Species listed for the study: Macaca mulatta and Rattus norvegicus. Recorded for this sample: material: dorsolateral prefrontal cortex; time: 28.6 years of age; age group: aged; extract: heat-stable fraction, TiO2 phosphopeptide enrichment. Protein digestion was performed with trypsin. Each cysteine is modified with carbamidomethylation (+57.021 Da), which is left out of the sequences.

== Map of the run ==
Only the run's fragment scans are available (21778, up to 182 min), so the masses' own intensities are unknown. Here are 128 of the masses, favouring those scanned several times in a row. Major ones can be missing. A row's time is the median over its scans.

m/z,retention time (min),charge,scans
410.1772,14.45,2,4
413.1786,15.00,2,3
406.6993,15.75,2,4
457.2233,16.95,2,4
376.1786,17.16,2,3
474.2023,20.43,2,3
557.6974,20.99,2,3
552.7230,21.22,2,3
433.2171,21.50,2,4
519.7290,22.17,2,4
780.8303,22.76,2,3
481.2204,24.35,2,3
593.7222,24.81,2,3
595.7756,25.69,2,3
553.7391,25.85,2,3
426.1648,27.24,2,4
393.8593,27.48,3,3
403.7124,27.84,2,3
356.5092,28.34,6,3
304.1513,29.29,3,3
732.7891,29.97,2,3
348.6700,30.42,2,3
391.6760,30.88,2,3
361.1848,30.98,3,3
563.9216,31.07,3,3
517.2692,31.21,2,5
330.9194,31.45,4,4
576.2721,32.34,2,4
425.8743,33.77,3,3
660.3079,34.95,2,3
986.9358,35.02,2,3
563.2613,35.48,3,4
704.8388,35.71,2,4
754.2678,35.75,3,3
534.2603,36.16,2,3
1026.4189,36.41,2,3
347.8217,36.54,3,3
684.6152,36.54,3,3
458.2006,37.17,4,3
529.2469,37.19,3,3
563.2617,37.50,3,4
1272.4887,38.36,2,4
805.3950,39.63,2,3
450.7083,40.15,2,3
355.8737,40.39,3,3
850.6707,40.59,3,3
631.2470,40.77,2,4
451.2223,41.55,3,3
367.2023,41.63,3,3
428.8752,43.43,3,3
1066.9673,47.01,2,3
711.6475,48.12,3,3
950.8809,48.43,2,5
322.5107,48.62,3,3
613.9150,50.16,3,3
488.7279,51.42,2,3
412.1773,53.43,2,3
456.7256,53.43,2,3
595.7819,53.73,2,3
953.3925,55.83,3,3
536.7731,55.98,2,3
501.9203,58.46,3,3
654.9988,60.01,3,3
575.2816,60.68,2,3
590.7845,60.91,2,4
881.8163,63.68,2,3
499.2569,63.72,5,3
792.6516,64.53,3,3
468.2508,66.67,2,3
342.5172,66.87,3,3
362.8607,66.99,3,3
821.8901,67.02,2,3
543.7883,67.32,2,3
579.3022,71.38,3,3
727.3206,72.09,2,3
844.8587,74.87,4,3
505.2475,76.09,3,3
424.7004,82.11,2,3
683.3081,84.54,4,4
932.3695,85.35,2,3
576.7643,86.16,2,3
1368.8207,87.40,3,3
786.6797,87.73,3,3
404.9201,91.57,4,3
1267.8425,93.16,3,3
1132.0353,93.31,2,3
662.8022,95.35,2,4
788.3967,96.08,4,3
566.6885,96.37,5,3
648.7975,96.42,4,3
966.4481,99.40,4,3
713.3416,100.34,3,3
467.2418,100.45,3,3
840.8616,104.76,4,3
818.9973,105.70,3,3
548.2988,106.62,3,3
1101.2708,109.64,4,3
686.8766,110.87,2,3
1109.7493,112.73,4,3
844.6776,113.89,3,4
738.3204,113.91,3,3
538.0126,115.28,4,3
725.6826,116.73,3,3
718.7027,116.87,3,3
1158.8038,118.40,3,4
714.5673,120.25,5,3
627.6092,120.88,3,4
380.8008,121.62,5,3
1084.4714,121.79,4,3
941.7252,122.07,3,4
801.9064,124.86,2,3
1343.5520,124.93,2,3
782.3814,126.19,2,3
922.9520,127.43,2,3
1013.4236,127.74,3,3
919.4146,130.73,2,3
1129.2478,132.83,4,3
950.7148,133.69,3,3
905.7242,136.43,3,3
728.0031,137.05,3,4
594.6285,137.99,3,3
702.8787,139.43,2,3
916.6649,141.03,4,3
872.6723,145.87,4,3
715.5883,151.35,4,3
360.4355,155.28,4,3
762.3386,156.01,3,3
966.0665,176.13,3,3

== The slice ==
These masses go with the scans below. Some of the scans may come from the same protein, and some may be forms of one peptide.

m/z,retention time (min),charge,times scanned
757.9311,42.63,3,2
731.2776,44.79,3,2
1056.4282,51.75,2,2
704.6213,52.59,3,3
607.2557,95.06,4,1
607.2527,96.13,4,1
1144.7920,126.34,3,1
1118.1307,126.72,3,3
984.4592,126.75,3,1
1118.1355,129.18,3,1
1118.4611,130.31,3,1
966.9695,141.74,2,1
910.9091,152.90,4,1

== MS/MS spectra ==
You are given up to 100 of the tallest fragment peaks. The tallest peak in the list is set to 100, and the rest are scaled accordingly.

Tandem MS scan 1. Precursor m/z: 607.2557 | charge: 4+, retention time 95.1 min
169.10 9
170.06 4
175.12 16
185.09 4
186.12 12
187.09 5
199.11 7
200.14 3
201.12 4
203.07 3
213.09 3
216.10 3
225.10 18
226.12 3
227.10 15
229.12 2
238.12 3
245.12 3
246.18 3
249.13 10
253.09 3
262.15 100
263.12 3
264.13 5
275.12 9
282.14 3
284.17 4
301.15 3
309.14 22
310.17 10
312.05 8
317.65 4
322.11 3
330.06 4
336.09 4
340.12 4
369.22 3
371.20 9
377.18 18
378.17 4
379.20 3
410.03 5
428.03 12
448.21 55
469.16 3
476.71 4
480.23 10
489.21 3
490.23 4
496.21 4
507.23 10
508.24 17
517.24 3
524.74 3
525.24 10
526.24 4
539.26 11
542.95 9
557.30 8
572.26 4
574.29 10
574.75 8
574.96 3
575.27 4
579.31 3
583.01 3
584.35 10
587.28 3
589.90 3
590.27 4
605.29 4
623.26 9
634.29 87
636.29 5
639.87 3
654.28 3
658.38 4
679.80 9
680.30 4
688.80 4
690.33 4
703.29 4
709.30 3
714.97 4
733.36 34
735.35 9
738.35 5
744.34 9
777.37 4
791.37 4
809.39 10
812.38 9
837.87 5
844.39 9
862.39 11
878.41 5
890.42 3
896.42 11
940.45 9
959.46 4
Assignments: 284.17 y2; 371.20 y3; 738.35 y6; 809.39 y7; 896.42 y8; 517.24 y9++; 574.75 y10++; 688.80 y12++; 709.30 y18+++; 186.12 b2; 301.15 b3; 525.24 b5; 263.12 b5++; 654.28 b6; 378.17 b7++; 791.37 y7-H2O; 878.41 y8-H2O; 508.24 y9-H2O++; 623.26 y11-H2O++; 679.80 y12-H2O++; 680.30 y12-NH3++; 744.34 y13-NH3++; 837.87 y15-H3PO4++; 169.10 b2-NH3; 507.23 b5-H2O; 476.71 b9-H3PO4++; 322.11 internal DSH-H2O; 340.12 internal DSH; 469.16 internal DSHE
Leading candidate: GKDSHETS[Phospho]QLDDHSAETHSHK [40%]; else GKDSHETSQLDDHS[Phospho]AETHSHK [35%]; else GKDSHET[Phospho]SQLDDHSAETHSHK [20%]
Too few site-determining ions to place the modification firmly.

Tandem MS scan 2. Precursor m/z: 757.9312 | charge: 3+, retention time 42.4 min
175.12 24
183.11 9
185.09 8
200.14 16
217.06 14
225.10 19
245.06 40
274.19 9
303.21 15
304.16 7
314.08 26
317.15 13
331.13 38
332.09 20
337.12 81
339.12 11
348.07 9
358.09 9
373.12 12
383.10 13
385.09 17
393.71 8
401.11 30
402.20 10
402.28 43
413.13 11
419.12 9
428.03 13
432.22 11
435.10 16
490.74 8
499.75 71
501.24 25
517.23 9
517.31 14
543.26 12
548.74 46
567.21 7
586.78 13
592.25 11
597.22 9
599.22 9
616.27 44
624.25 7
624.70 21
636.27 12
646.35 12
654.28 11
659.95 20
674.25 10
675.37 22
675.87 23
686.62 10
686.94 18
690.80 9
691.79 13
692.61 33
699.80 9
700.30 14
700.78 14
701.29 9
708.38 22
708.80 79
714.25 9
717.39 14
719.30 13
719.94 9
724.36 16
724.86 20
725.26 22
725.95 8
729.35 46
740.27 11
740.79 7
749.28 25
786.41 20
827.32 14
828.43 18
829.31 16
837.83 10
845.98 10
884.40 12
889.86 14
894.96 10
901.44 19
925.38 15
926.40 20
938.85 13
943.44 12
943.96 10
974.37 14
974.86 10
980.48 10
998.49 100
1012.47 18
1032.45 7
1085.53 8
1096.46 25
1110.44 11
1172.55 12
Assignments: 175.12 y1; 304.16 y2; 432.22 y3; 599.22 y4; 714.25 y5; 827.32 y6; 926.40 y7; 200.14 b2; 402.20 b4; 517.23 b5; 501.24 y4-H3PO4; 616.27 y5-H3PO4; 729.35 y6-H3PO4; 828.43 y7-H3PO4; 943.44 y8-H3PO4; 1110.44 y9-H3PO4; 624.25 y10-H3PO4++; 829.31 y13-H3PO4++; 183.11 b2-NH3; 700.30 b7-H3PO4; 567.21 b10-H3PO4++; 624.70 b11-H3PO4++; 674.25 b12-H3PO4++; 725.26 precursor-H3PO4+++
Leading candidate: KASDDS[Phospho]NEHS[Phospho]DVIDS[Phospho]QER [90%]

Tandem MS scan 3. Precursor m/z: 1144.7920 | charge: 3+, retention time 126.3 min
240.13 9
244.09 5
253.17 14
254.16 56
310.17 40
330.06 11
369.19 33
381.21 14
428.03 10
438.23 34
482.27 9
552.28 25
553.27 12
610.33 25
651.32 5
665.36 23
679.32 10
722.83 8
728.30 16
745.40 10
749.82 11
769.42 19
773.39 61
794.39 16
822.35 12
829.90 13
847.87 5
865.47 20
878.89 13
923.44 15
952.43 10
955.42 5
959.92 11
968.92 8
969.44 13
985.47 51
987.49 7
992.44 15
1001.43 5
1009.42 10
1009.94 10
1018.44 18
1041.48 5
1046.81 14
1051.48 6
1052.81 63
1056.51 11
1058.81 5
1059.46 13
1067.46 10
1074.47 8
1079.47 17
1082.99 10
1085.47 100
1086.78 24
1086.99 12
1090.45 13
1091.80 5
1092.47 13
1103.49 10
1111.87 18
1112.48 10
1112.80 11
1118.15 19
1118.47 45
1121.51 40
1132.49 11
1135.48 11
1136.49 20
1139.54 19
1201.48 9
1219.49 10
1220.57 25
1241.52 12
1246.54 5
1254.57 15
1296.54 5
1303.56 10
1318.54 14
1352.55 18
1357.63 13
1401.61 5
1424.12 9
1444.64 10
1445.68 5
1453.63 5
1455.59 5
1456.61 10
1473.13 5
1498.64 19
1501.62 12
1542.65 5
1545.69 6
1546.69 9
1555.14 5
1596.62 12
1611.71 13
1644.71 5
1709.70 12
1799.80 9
Assignments: 310.17 y2; 381.21 y3; 438.23 y4; 552.28 y5; 665.36 y6; 794.39 y7; 923.44 y8; 1090.45 y9; 1219.49 y10; 1318.54 y11; 1455.59 y12; 728.30 y12++; 1542.65 y13; 254.16 b2; 369.19 b3; 482.27 b4; 610.33 b5; 773.39 b6; 985.47 b8; 1056.51 b9; 1352.55 b11; 1596.62 b13; 1709.70 b14; 1121.51 y10-H3PO4; 1201.48 y10-H2O; 1220.57 y11-H3PO4; 1357.63 y12-H3PO4; 679.32 y12-H3PO4++; 722.83 y13-H3PO4++; 1139.54 b10-H3PO4; 1254.57 b11-H3PO4; 1498.64 b13-H3PO4; 749.82 b13-H3PO4++; 1611.71 b14-H3PO4; 745.40 a6
Leading candidate: RPDIQYPDAT[Phospho]DEDIT[Phospho]SHVES[Phospho]EELNGAYK [85%]; else RPDIQYPDAT[Phospho]DEDITS[Phospho]HVES[Phospho]EELNGAYK [10%]
Too few site-determining ions to place the modification firmly.

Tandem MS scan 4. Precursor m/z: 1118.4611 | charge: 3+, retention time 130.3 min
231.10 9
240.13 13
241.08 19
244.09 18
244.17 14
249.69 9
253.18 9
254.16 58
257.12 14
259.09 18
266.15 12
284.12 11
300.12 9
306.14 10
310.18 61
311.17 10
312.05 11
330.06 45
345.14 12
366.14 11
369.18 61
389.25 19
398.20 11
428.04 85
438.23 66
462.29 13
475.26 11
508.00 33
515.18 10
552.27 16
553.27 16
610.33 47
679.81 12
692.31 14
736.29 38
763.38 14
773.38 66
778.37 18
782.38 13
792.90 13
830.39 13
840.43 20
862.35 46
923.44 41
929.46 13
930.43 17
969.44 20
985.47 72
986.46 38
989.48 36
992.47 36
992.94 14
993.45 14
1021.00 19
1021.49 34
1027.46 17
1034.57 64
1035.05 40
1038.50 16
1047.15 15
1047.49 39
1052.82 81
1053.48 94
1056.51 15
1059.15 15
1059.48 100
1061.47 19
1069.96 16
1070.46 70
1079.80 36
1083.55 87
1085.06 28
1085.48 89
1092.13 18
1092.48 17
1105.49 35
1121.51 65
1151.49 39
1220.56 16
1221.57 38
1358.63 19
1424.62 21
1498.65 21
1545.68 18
Assignments: 310.18 y2; 438.23 y4; 552.27 y5; 923.44 y8; 254.16 b2; 369.18 b3; 610.33 b5; 773.38 b6; 985.47 b8; 1056.51 b9; 992.47 y9-H3PO4; 1121.51 y10-H3PO4; 1220.56 y11-H3PO4; 1038.50 b9-H2O; 692.31 b12-H3PO4++; 1498.65 b13-H3PO4; 1085.48 precursor-H3PO4+++; 284.12 internal PDA; 553.27 y5 isotope; 1221.57 y11-H3PO4 isotope
Leading candidate: RPDIQYPDAT[Phospho]DEDITSHVES[Phospho]EELNGAYK picked at isotope +1 [90%]

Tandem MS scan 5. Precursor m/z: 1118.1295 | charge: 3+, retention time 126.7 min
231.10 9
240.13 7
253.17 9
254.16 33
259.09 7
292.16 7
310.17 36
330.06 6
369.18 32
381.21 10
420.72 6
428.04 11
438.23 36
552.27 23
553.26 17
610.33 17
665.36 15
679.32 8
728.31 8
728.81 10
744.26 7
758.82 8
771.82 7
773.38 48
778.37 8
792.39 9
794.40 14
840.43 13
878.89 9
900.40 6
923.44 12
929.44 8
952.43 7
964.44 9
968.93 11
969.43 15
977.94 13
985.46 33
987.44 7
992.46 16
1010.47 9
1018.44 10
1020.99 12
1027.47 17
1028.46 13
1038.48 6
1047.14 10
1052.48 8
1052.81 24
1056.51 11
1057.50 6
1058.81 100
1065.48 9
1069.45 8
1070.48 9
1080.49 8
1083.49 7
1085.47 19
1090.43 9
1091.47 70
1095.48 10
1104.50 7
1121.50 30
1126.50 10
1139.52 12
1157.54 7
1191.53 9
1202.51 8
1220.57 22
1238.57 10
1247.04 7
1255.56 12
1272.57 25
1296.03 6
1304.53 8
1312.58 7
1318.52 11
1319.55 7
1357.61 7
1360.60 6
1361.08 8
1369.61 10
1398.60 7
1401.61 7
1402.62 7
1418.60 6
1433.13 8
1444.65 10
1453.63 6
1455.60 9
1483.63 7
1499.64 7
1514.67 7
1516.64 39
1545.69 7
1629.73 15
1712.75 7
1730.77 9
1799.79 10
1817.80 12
Against scan 3, the neutral mass is about 79.99 Da lighter. The peaks in common include that scan's y4, y5, y6, y7, y8, y9, y12 and y12++. Moved by the same mass: scan 3's b11 to 1272.57, b13 to 1516.64, b14 to 1629.73.
Assignments: 310.17 y2; 381.21 y3; 438.23 y4; 552.27 y5; 665.36 y6; 794.40 y7; 923.44 y8; 1090.43 y9; 1455.60 y12; 728.31 y12++; 771.82 y13++; 254.16 b2; 369.18 b3; 610.33 b5; 773.38 b6; 985.46 b8; 1056.51 b9; 1157.54 b10; 1272.57 b11; 1401.61 b12; 1516.64 b13; 758.82 b13++; 1629.73 b14; 292.16 y2-H2O; 992.46 y9-H3PO4; 1121.50 y10-H3PO4; 1220.57 y11-H3PO4; 1357.61 y12-H3PO4; 679.32 y12-H3PO4++; 1444.65 y13-H3PO4; 1038.48 b9-H2O; 1255.56 b11-NH3; 1712.75 b15-H3PO4; 1799.79 b16-H3PO4; 900.40 b16-H3PO4++; 968.93 b17-H3PO4++; 1085.47 precursor-H3PO4+++; 231.10 internal EE-CO; 259.09 internal EE; 969.43 b17-H3PO4++ isotope; 1402.62 b12 isotope
Leading candidate: RPDIQYPDATDEDIT[Phospho]SHVES[Phospho]EELNGAYK [60%]; else RPDIQYPDATDEDITS[Phospho]HVES[Phospho]EELNGAYK [30%]
Too few site-determining ions to place the modification firmly.

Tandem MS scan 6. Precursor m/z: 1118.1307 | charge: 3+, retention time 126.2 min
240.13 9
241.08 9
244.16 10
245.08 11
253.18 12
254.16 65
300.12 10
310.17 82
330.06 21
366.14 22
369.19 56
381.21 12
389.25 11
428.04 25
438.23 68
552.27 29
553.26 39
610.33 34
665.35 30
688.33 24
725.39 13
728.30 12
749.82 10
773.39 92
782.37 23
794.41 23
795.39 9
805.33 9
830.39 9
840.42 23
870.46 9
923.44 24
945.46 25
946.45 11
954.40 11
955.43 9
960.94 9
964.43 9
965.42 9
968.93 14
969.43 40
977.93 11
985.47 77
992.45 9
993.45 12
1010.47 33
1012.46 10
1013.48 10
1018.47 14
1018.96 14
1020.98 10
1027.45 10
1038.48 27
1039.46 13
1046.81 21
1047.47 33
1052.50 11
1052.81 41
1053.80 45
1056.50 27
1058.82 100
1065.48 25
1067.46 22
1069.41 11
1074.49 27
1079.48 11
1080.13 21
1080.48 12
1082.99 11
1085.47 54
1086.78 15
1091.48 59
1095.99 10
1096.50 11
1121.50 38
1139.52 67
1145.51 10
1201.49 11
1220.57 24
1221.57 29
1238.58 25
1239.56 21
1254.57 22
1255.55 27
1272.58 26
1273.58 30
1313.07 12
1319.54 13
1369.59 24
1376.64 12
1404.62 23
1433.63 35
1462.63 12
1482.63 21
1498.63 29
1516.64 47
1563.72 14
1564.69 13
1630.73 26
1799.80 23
Assignments: 310.17 y2; 381.21 y3; 438.23 y4; 552.27 y5; 665.35 y6; 794.41 y7; 923.44 y8; 728.30 y12++; 254.16 b2; 369.19 b3; 610.33 b5; 773.39 b6; 985.47 b8; 1056.50 b9; 1272.58 b11; 1516.64 b13; 1067.46 b18++; 992.45 y9-H3PO4; 1121.50 y10-H3PO4; 1201.49 y10-H2O; 1220.57 y11-H3PO4; 1038.48 b9-H2O; 1039.46 b9-NH3; 1139.52 b10-H2O; 1254.57 b11-H2O; 1255.55 b11-NH3; 1498.63 b13-H2O; 749.82 b13-H2O++; 1799.80 b16-H3PO4; 968.93 b17-H3PO4++; 1018.47 b18-H3PO4++; 1082.99 b19-H3PO4++; 1085.47 precursor-H3PO4+++; 245.08 internal DE; 1221.57 y11-H3PO4 isotope; 1273.58 b11 isotope
Leading candidate: RPDIQYPDATDEDITS[Phospho]HVES[Phospho]EELNGAYK [45%]; else RPDIQYPDATDEDIT[Phospho]SHVES[Phospho]EELNGAYK [40%]; else RPDIQYPDATDEDIT[Phospho]S[Phospho]HVESEELNGAYK [5%]
Too few site-determining ions to place the modification firmly.

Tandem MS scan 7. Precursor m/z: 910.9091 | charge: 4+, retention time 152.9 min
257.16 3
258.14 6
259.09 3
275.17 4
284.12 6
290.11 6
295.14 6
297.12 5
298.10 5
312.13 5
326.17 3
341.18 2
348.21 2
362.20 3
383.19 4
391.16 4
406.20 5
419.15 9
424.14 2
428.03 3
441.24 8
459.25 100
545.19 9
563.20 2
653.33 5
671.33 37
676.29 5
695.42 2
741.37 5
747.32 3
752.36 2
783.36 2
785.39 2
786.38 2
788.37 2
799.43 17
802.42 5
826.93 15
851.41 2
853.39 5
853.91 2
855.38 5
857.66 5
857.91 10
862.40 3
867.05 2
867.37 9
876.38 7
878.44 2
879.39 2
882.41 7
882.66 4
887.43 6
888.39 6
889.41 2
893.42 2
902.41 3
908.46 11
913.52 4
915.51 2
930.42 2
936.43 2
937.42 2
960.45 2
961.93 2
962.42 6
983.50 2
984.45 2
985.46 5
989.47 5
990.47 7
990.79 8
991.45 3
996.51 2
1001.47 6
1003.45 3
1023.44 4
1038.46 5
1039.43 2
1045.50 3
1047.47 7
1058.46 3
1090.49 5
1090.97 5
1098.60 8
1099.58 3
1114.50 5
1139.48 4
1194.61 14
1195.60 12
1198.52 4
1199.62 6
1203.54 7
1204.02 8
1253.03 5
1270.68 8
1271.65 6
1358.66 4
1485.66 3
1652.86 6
Assignments: 275.17 y2; 362.20 y3; 459.25 y4; 671.33 y6; 799.43 y7; 1098.60 y9; 1199.62 y10; 1270.68 y11; 1652.86 y15; 826.93 y15++; 908.46 y16++; 1485.66 b25++; 990.79 b25+++; 257.16 y2-H2O; 258.14 y2-NH3; 441.24 y4-H2O; 653.33 y6-H2O; 297.12 b3-H2O; 298.10 b3-NH3; 259.09 internal EE; 284.12 internal PDA; 341.18 internal KPD; 383.19 internal PDAV; 406.20 internal YNK
Leading candidate: QADS[Phospho]GSS[Phospho]EEKQLYNKYPDAVATWLKPDPSQK [25%]; else QADS[Phospho]GS[Phospho]SEEKQLYNKYPDAVATWLKPDPSQK [20%]; else QADSGS[Phospho]S[Phospho]EEKQLYNKYPDAVATWLKPDPSQK [20%]; else QADSGS[Phospho]SEEKQLY[Phospho]NKYPDAVATWLKPDPSQK [5%]
Too few site-determining ions to place the modification firmly.

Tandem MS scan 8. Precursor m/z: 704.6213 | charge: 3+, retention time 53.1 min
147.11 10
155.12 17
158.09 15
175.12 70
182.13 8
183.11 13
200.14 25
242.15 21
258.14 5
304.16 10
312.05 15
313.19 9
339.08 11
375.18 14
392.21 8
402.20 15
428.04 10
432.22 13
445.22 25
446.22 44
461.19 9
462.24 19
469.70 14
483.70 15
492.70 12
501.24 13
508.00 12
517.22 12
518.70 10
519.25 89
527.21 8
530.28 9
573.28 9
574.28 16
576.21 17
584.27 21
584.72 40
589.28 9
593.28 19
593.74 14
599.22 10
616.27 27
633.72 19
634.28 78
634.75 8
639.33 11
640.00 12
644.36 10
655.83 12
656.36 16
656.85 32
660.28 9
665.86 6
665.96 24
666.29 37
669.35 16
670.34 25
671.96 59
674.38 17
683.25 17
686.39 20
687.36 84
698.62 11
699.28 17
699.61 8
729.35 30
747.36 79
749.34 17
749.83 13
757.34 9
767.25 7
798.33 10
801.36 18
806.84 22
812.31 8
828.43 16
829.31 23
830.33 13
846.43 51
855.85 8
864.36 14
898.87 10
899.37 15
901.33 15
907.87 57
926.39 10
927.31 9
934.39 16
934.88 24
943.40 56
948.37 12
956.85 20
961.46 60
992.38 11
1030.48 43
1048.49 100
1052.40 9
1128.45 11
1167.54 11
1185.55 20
Against scan 2, this peptide measures about 159.93 Da lighter. The peaks in common include that scan's b2, b4, b5, y1, y2 and y3.
Assignments: 175.12 y1; 304.16 y2; 432.22 y3; 519.25 y4; 634.28 y5; 747.36 y6; 846.43 y7; 961.46 y8; 1048.49 y9; 1185.55 y10; 593.28 y10++; 798.33 y13++; 956.85 y16++; 992.38 y17++; 200.14 b2; 402.20 b4; 517.22 b5; 927.31 b8; 576.21 b10++; 633.72 b11++; 683.25 b12++; 158.09 y1-NH3; 501.24 y4-H2O; 616.27 y5-H2O; 729.35 y6-H2O; 828.43 y7-H2O; 1030.48 y9-H2O; 1167.54 y10-H2O; 584.27 y10-H2O++; 806.84 y14-H3PO4++; 864.36 y15-H3PO4++; 907.87 y16-H3PO4++; 943.40 y17-H3PO4++; 182.13 b2-H2O; 183.11 b2-NH3; 483.70 b9-H3PO4++; 527.21 b10-H3PO4++; 584.72 b11-H3PO4++; 671.96 precursor-H3PO4+++; 698.62 precursor-H2O+++
Leading candidate: KASDDS[Phospho]NEHSDVIDSQER [98%]

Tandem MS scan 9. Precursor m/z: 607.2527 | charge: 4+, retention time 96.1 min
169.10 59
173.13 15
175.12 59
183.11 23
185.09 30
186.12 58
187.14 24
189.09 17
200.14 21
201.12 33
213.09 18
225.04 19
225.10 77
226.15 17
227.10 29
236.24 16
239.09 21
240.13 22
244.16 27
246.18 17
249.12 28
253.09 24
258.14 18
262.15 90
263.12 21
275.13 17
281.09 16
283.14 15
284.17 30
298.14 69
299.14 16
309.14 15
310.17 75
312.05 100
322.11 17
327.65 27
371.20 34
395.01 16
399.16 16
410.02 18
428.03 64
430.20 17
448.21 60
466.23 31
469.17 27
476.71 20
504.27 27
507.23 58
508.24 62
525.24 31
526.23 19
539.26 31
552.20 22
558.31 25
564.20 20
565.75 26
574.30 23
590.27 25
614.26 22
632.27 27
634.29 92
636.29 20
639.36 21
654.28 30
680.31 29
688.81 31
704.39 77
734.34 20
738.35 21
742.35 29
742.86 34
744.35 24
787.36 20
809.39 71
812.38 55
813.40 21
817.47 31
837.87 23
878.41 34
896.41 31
Assignments: 284.17 y2; 371.20 y3; 738.35 y6; 809.39 y7; 896.41 y8; 632.27 y11++; 688.81 y12++; 186.12 b2; 525.24 b5; 263.12 b5++; 654.28 b6; 327.65 b6++; 878.41 y8-H2O; 508.24 y9-H2O++; 565.75 y10-H2O++; 787.36 y14-H3PO4++; 837.87 y15-H3PO4++; 169.10 b2-NH3; 283.14 b3-H2O; 507.23 b5-H2O; 476.71 b9-H3PO4++; 469.17 internal DSHE
Leading candidate: GKDSHETS[Phospho]QLDDHSAETHSHK [50%]; else GKDSHET[Phospho]SQLDDHSAETHSHK [35%]
Too few site-determining ions to place the modification firmly.

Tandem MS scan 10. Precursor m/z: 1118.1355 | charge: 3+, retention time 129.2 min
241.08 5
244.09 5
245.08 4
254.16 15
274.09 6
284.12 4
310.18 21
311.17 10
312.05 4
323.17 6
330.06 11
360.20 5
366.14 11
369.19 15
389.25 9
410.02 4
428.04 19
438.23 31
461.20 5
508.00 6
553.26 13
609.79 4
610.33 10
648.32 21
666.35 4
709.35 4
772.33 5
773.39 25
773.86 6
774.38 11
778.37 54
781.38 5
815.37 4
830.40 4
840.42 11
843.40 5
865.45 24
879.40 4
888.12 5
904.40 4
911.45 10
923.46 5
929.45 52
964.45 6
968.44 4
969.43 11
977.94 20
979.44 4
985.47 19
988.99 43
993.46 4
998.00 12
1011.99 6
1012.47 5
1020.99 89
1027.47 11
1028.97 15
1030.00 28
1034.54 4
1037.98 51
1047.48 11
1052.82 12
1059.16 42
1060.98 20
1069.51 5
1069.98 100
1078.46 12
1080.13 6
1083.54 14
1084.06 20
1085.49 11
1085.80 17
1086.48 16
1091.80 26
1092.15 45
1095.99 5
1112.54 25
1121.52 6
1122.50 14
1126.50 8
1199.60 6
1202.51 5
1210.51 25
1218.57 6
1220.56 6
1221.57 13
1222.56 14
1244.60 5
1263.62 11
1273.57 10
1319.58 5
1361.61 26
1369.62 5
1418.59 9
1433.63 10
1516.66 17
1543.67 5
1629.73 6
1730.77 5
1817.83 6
Compared with scan 3, the neutral mass is about 79.97 Da lighter. The peaks in common include scan 3's b2, b3, b5, b6, b8, y2 and y4. Shifted by that mass: scan 3's b13 to 1516.66, b14 to 1629.73.
Assignments: 310.18 y2; 438.23 y4; 254.16 b2; 369.19 b3; 610.33 b5; 773.39 b6; 985.47 b8; 1516.66 b13; 1629.73 b14; 815.37 b14++; 1730.77 b15; 1121.52 y10-H3PO4; 968.44 b8-NH3
Leading candidate: RPDIQYPDATDEDITS[Phospho]HVES[Phospho]EELNGAYK [80%]; else RPDIQYPDATDEDIT[Phospho]SHVES[Phospho]EELNGAYK [5%]
Too few site-determining ions to place the modification firmly.

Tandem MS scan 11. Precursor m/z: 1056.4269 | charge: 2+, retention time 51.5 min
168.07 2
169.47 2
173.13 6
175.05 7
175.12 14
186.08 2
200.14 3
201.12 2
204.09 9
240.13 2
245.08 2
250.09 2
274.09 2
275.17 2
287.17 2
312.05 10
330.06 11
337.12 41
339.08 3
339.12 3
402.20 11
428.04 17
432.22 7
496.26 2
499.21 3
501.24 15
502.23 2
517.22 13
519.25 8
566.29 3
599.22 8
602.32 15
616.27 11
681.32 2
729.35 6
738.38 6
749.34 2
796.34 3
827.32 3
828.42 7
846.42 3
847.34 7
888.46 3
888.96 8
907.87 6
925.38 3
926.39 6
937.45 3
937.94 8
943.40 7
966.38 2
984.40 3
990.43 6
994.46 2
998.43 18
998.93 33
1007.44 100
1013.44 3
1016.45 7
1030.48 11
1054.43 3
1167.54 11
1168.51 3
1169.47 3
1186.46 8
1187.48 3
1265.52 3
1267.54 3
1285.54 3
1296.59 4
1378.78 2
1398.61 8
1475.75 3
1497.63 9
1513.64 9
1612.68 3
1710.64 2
The same neutral mass as scan 8, in a different charge state, but 2 min earlier. A modification may sit on another residue here, which would move the fragments between the two sites. The peaks in common include that scan's b2, b4, b5, y1 and y3.
Assignments: 175.12 y1; 432.22 y3; 599.22 y4; 827.32 y6; 926.39 y7; 1265.52 y10; 1710.64 y14; 200.14 b2; 287.17 b3; 402.20 b4; 517.22 b5; 847.34 b8; 984.40 b9; 1186.46 b11; 1285.54 b12; 1398.61 b13; 1513.64 b14; 501.24 y4-H3PO4; 616.27 y5-H3PO4; 729.35 y6-H3PO4; 828.42 y7-H3PO4; 1030.48 y9-H3PO4; 1167.54 y10-H3PO4; 1296.59 y11-H3PO4; 1497.63 y13-H3PO4; 749.34 y13-H3PO4++; 1612.68 y14-H3PO4; 907.87 y16-H3PO4++; 943.40 y17-H3PO4++; 499.21 b5-H2O; 966.38 b9-H2O; 1267.54 b12-H2O; 1007.44 precursor-H3PO4++
Leading candidate: KASDDSNEHSDVIDS[Phospho]QER [99%]

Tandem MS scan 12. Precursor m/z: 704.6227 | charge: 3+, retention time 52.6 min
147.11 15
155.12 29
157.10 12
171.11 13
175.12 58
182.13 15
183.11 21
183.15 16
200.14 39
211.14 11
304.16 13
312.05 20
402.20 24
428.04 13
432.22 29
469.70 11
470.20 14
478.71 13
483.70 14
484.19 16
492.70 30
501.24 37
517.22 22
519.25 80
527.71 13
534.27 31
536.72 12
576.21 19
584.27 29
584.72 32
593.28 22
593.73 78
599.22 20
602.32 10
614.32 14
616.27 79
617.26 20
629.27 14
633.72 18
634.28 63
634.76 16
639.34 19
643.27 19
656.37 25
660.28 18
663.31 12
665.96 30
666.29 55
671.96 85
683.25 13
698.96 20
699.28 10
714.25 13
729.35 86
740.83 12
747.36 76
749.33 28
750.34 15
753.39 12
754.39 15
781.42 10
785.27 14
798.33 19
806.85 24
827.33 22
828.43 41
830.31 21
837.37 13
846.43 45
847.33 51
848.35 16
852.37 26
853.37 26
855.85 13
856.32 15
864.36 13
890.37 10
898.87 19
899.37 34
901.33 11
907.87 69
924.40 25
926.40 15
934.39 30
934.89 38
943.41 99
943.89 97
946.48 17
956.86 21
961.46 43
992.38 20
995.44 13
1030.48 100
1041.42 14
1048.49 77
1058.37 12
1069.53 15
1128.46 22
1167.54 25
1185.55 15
Assignments: 175.12 y1; 304.16 y2; 432.22 y3; 519.25 y4; 634.28 y5; 747.36 y6; 846.43 y7; 961.46 y8; 1048.49 y9; 1185.55 y10; 593.28 y10++; 956.86 y16++; 992.38 y17++; 200.14 b2; 402.20 b4; 517.22 b5; 633.72 b11++; 683.25 b12++; 501.24 y4-H2O; 616.27 y5-H2O; 729.35 y6-H2O; 1030.48 y9-H2O; 1167.54 y10-H2O; 584.27 y10-H2O++; 749.33 y13-H3PO4++; 806.85 y14-H3PO4++; 847.33 y14-NH3++; 864.36 y15-H3PO4++; 907.87 y16-H3PO4++; 182.13 b2-H2O; 183.11 b2-NH3; 483.70 b9-H3PO4++; 671.96 precursor-H3PO4+++
Leading candidate: KASDDS[Phospho]NEHSDVIDSQER [40%]; else KASDDSNEHS[Phospho]DVIDSQER [30%]; else KASDDSNEHSDVIDS[Phospho]QER [25%]
Too few site-determining ions to place the modification firmly.

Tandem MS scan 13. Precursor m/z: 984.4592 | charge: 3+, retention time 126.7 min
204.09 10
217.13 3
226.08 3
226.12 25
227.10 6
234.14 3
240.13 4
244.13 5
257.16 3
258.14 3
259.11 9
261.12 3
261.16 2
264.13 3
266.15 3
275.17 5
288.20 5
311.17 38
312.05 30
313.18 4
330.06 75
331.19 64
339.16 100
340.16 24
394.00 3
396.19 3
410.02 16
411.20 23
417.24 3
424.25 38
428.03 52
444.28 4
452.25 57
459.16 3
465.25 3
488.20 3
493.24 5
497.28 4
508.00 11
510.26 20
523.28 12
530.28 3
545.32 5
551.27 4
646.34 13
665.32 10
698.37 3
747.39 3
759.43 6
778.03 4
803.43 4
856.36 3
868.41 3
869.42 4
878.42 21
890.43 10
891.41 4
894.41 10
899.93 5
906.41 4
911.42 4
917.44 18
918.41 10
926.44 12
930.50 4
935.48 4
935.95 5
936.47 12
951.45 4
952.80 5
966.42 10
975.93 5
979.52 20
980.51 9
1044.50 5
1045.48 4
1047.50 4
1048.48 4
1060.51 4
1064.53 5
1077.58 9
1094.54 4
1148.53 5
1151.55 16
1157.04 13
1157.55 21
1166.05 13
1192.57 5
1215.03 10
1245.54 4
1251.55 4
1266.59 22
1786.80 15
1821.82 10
Assignments: 234.14 y2; 331.19 y3; 444.28 y4; 545.32 y5; 1077.58 y9; 1215.03 y21++; 226.08 b2; 339.16 b3; 452.25 b4; 523.28 b5; 313.18 y3-H2O; 530.28 y9-H2O++; 1821.82 y16-H3PO4; 911.42 y16-H3PO4++; 1166.05 y21-H3PO4++; 1245.54 b22-H2O++; 311.17 a3; 424.25 a4; 240.13 internal AVS-H2O; 258.14 internal AVS; 411.20 internal APQN; 510.26 internal PQNAV
Leading candidate: [Gln->pyro-Glu]-QNLLAPQNAVSSEET[Phospho]NDFKQETLPSK [30%]; else [Gln->pyro-Glu]-QNLLAPQNAVS[Phospho]SEETNDFKQETLPSK [25%]; else [Gln->pyro-Glu]-QNLLAPQNAVSS[Phospho]EETNDFKQETLPSK [25%]
Too few site-determining ions to place the modification firmly.

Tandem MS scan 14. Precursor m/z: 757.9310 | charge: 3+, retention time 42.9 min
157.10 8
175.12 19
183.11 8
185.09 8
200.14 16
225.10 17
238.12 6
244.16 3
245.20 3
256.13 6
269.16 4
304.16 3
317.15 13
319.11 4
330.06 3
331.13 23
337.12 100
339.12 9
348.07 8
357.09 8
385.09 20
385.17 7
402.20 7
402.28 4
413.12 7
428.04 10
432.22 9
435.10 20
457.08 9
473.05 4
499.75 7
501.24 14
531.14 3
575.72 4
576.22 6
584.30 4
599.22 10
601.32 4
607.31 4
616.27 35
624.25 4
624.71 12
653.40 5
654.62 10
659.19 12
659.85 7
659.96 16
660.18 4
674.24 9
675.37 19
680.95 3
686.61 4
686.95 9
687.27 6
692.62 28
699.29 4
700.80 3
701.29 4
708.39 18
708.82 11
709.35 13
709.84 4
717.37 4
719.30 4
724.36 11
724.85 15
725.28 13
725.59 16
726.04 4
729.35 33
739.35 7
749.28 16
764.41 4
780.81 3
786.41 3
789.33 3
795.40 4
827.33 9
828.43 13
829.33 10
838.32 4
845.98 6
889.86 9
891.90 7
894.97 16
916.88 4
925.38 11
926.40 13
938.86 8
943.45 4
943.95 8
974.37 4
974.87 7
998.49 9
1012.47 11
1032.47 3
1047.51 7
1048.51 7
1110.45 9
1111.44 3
Same precursor as scan 2. The peaks in common include that scan's b2, b4, y1, y2, y3, y4, y6 and y7.
Assignments: 175.12 y1; 304.16 y2; 432.22 y3; 599.22 y4; 827.33 y6; 926.40 y7; 200.14 b2; 402.20 b4; 501.24 y4-H3PO4; 616.27 y5-H3PO4; 729.35 y6-H3PO4; 828.43 y7-H3PO4; 943.45 y8-H3PO4; 1110.45 y9-H3PO4; 624.25 y10-H3PO4++; 183.11 b2-NH3; 269.16 b3-H2O; 385.17 b4-NH3; 829.33 b8-H3PO4; 624.71 b11-H3PO4++; 674.24 b12-H3PO4++; 725.28 precursor-H3PO4+++
Leading candidate: KASDDS[Phospho]NEHS[Phospho]DVIDS[Phospho]QER [75%]

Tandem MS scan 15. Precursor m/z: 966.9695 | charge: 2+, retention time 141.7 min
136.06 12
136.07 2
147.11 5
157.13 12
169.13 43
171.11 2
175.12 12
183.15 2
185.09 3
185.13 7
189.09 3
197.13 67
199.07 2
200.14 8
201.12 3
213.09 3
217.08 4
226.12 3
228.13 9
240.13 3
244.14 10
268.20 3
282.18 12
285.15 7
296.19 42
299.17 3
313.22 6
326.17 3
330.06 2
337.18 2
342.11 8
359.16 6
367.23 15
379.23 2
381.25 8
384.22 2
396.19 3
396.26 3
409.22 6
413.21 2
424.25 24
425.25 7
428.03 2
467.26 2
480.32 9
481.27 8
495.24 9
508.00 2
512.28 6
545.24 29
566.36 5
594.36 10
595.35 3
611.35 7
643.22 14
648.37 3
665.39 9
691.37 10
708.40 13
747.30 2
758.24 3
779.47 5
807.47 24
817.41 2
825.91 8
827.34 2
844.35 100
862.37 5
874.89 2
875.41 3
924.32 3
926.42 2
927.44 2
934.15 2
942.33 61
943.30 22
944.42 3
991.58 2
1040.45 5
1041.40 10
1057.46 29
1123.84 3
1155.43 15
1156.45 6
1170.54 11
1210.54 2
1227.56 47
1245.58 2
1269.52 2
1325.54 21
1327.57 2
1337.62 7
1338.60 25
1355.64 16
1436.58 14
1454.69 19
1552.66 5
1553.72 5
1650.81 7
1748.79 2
Assignments: 175.12 y1; 342.11 y2; 643.22 y4; 758.24 y5; 942.33 y7; 1041.40 y8; 1155.43 y9; 1325.54 y11; 1552.66 y13; 1748.79 y15; 874.89 y15++; 185.13 b2; 282.18 b3; 381.25 b4; 480.32 b5; 665.39 b7; 991.58 b10; 244.14 y2-H3PO4; 359.16 y3-H3PO4; 545.24 y4-H3PO4; 747.30 y6-H3PO4; 844.35 y7-H3PO4; 924.32 y7-H2O; 1057.46 y9-H3PO4; 1170.54 y10-H3PO4; 1227.56 y11-H3PO4; 1355.64 y12-H3PO4; 1436.58 y12-NH3; 1454.69 y13-H3PO4; 1650.81 y15-H3PO4; 825.91 y15-H3PO4++; 648.37 b7-NH3; 157.13 a2; 169.13 internal PV-CO; 171.11 internal GL; 185.09 internal PS; 197.13 internal PV; 200.14 internal VQ-CO; 228.13 internal VQ; 285.15 internal VQG; 296.19 internal PVV; 299.17 internal QGL; 384.22 internal VVQG; 413.21 internal QGLN; 424.25 internal PVVQ; 481.27 internal PVVQG; 594.36 internal PVVQGL
Leading candidate: AIPVVQGLNVPSDWDS[Phospho]R [99%]

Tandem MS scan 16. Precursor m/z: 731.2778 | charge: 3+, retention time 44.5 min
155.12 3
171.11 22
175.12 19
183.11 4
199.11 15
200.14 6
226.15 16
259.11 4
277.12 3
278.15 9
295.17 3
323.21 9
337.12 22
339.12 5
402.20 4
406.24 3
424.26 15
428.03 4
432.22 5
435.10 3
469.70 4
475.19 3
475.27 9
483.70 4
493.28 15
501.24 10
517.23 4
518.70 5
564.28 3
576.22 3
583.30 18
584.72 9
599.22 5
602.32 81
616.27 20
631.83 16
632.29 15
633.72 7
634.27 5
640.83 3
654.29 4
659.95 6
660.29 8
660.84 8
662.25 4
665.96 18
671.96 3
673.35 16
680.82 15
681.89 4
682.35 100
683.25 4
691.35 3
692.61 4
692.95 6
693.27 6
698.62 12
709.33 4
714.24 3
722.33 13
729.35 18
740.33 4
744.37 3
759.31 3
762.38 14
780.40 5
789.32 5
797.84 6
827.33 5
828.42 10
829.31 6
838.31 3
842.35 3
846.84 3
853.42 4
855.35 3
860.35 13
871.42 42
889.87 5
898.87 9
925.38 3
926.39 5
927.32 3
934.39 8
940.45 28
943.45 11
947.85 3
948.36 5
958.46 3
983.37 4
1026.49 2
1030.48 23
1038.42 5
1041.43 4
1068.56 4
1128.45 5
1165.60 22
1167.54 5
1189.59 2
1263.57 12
Compared with scan 2, the neutral mass is about 79.96 Da lighter. Shared peaks include that scan's b4, b5, y1, y3, y4, y5, y6 and y7.
Assignments: 175.12 y1; 432.22 y3; 599.22 y4; 714.24 y5; 827.33 y6; 926.39 y7; 1041.43 y8; 1128.45 y9; 838.31 y13++; 200.14 b2; 402.20 b4; 517.23 b5; 927.32 b8; 633.72 b11++; 683.25 b12++; 501.24 y4-H3PO4; 616.27 y5-H3PO4; 729.35 y6-H3PO4; 828.42 y7-H3PO4; 943.45 y8-H3PO4; 1030.48 y9-H3PO4; 1167.54 y10-H3PO4; 789.32 y13-H3PO4++; 829.31 y13-H2O++; 846.84 y14-H3PO4++; 947.85 y16-H3PO4++; 983.37 y17-H3PO4++; 183.11 b2-NH3; 483.70 b9-H3PO4++; 584.72 b11-H3PO4++; 634.27 b12-H3PO4++; 698.62 precursor-H3PO4+++; 948.36 y16-H3PO4++ isotope
Leading candidate: KASDDS[Phospho]NEHSDVIDS[Phospho]QER [99%]

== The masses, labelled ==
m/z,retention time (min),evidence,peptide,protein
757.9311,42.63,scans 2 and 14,KASDDS[Phospho]NEHS[Phospho]DVIDS[Phospho]QER,SPP1
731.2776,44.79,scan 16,KASDDS[Phospho]NEHSDVIDS[Phospho]QER,SPP1
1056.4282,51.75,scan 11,KASDDSNEHSDVIDS[Phospho]QER,SPP1
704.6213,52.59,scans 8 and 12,KASDDS[Phospho]NEHSDVIDSQER,SPP1
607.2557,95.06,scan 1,GKDSHETS[Phospho]QLDDHSAETHSHK (site uncertain),SPP1
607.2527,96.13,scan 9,GKDSHETS[Phospho]QLDDHSAETHSHK (site uncertain),SPP1
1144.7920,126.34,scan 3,RPDIQYPDAT[Phospho]DEDIT[Phospho]SHVES[Phospho]EELNGAYK (site uncertain),SPP1
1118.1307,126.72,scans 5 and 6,RPDIQYPDATDEDIT[Phospho]SHVES[Phospho]EELNGAYK (site uncertain),SPP1
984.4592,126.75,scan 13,[Gln->pyro-Glu]-QNLLAPQNAVSSEET[Phospho]NDFKQETLPSK (site uncertain),SPP1
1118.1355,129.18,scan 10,RPDIQYPDATDEDITS[Phospho]HVES[Phospho]EELNGAYK (site uncertain),SPP1
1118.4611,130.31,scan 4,RPDIQYPDAT[Phospho]DEDITSHVES[Phospho]EELNGAYK picked at isotope +1,SPP1
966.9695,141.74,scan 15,AIPVVQGLNVPSDWDS[Phospho]R,SPP1
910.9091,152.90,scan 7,QADS[Phospho]GSS[Phospho]EEKQLYNKYPDAVATWLKPDPSQK (only a guess),"SPP1, if the peptide is right"

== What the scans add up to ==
- Scans 1, 2, 3, 4, 5, 6, 8, 9, 10, 11, 12, 13, 15 and 16: 5 peptides of Osteopontin isoform a (SPP1, F7F5M6). These scans cover residues 52-77, 176-241 and 249-266 of its 314 residues. Scans 7 and 14 may belong here too.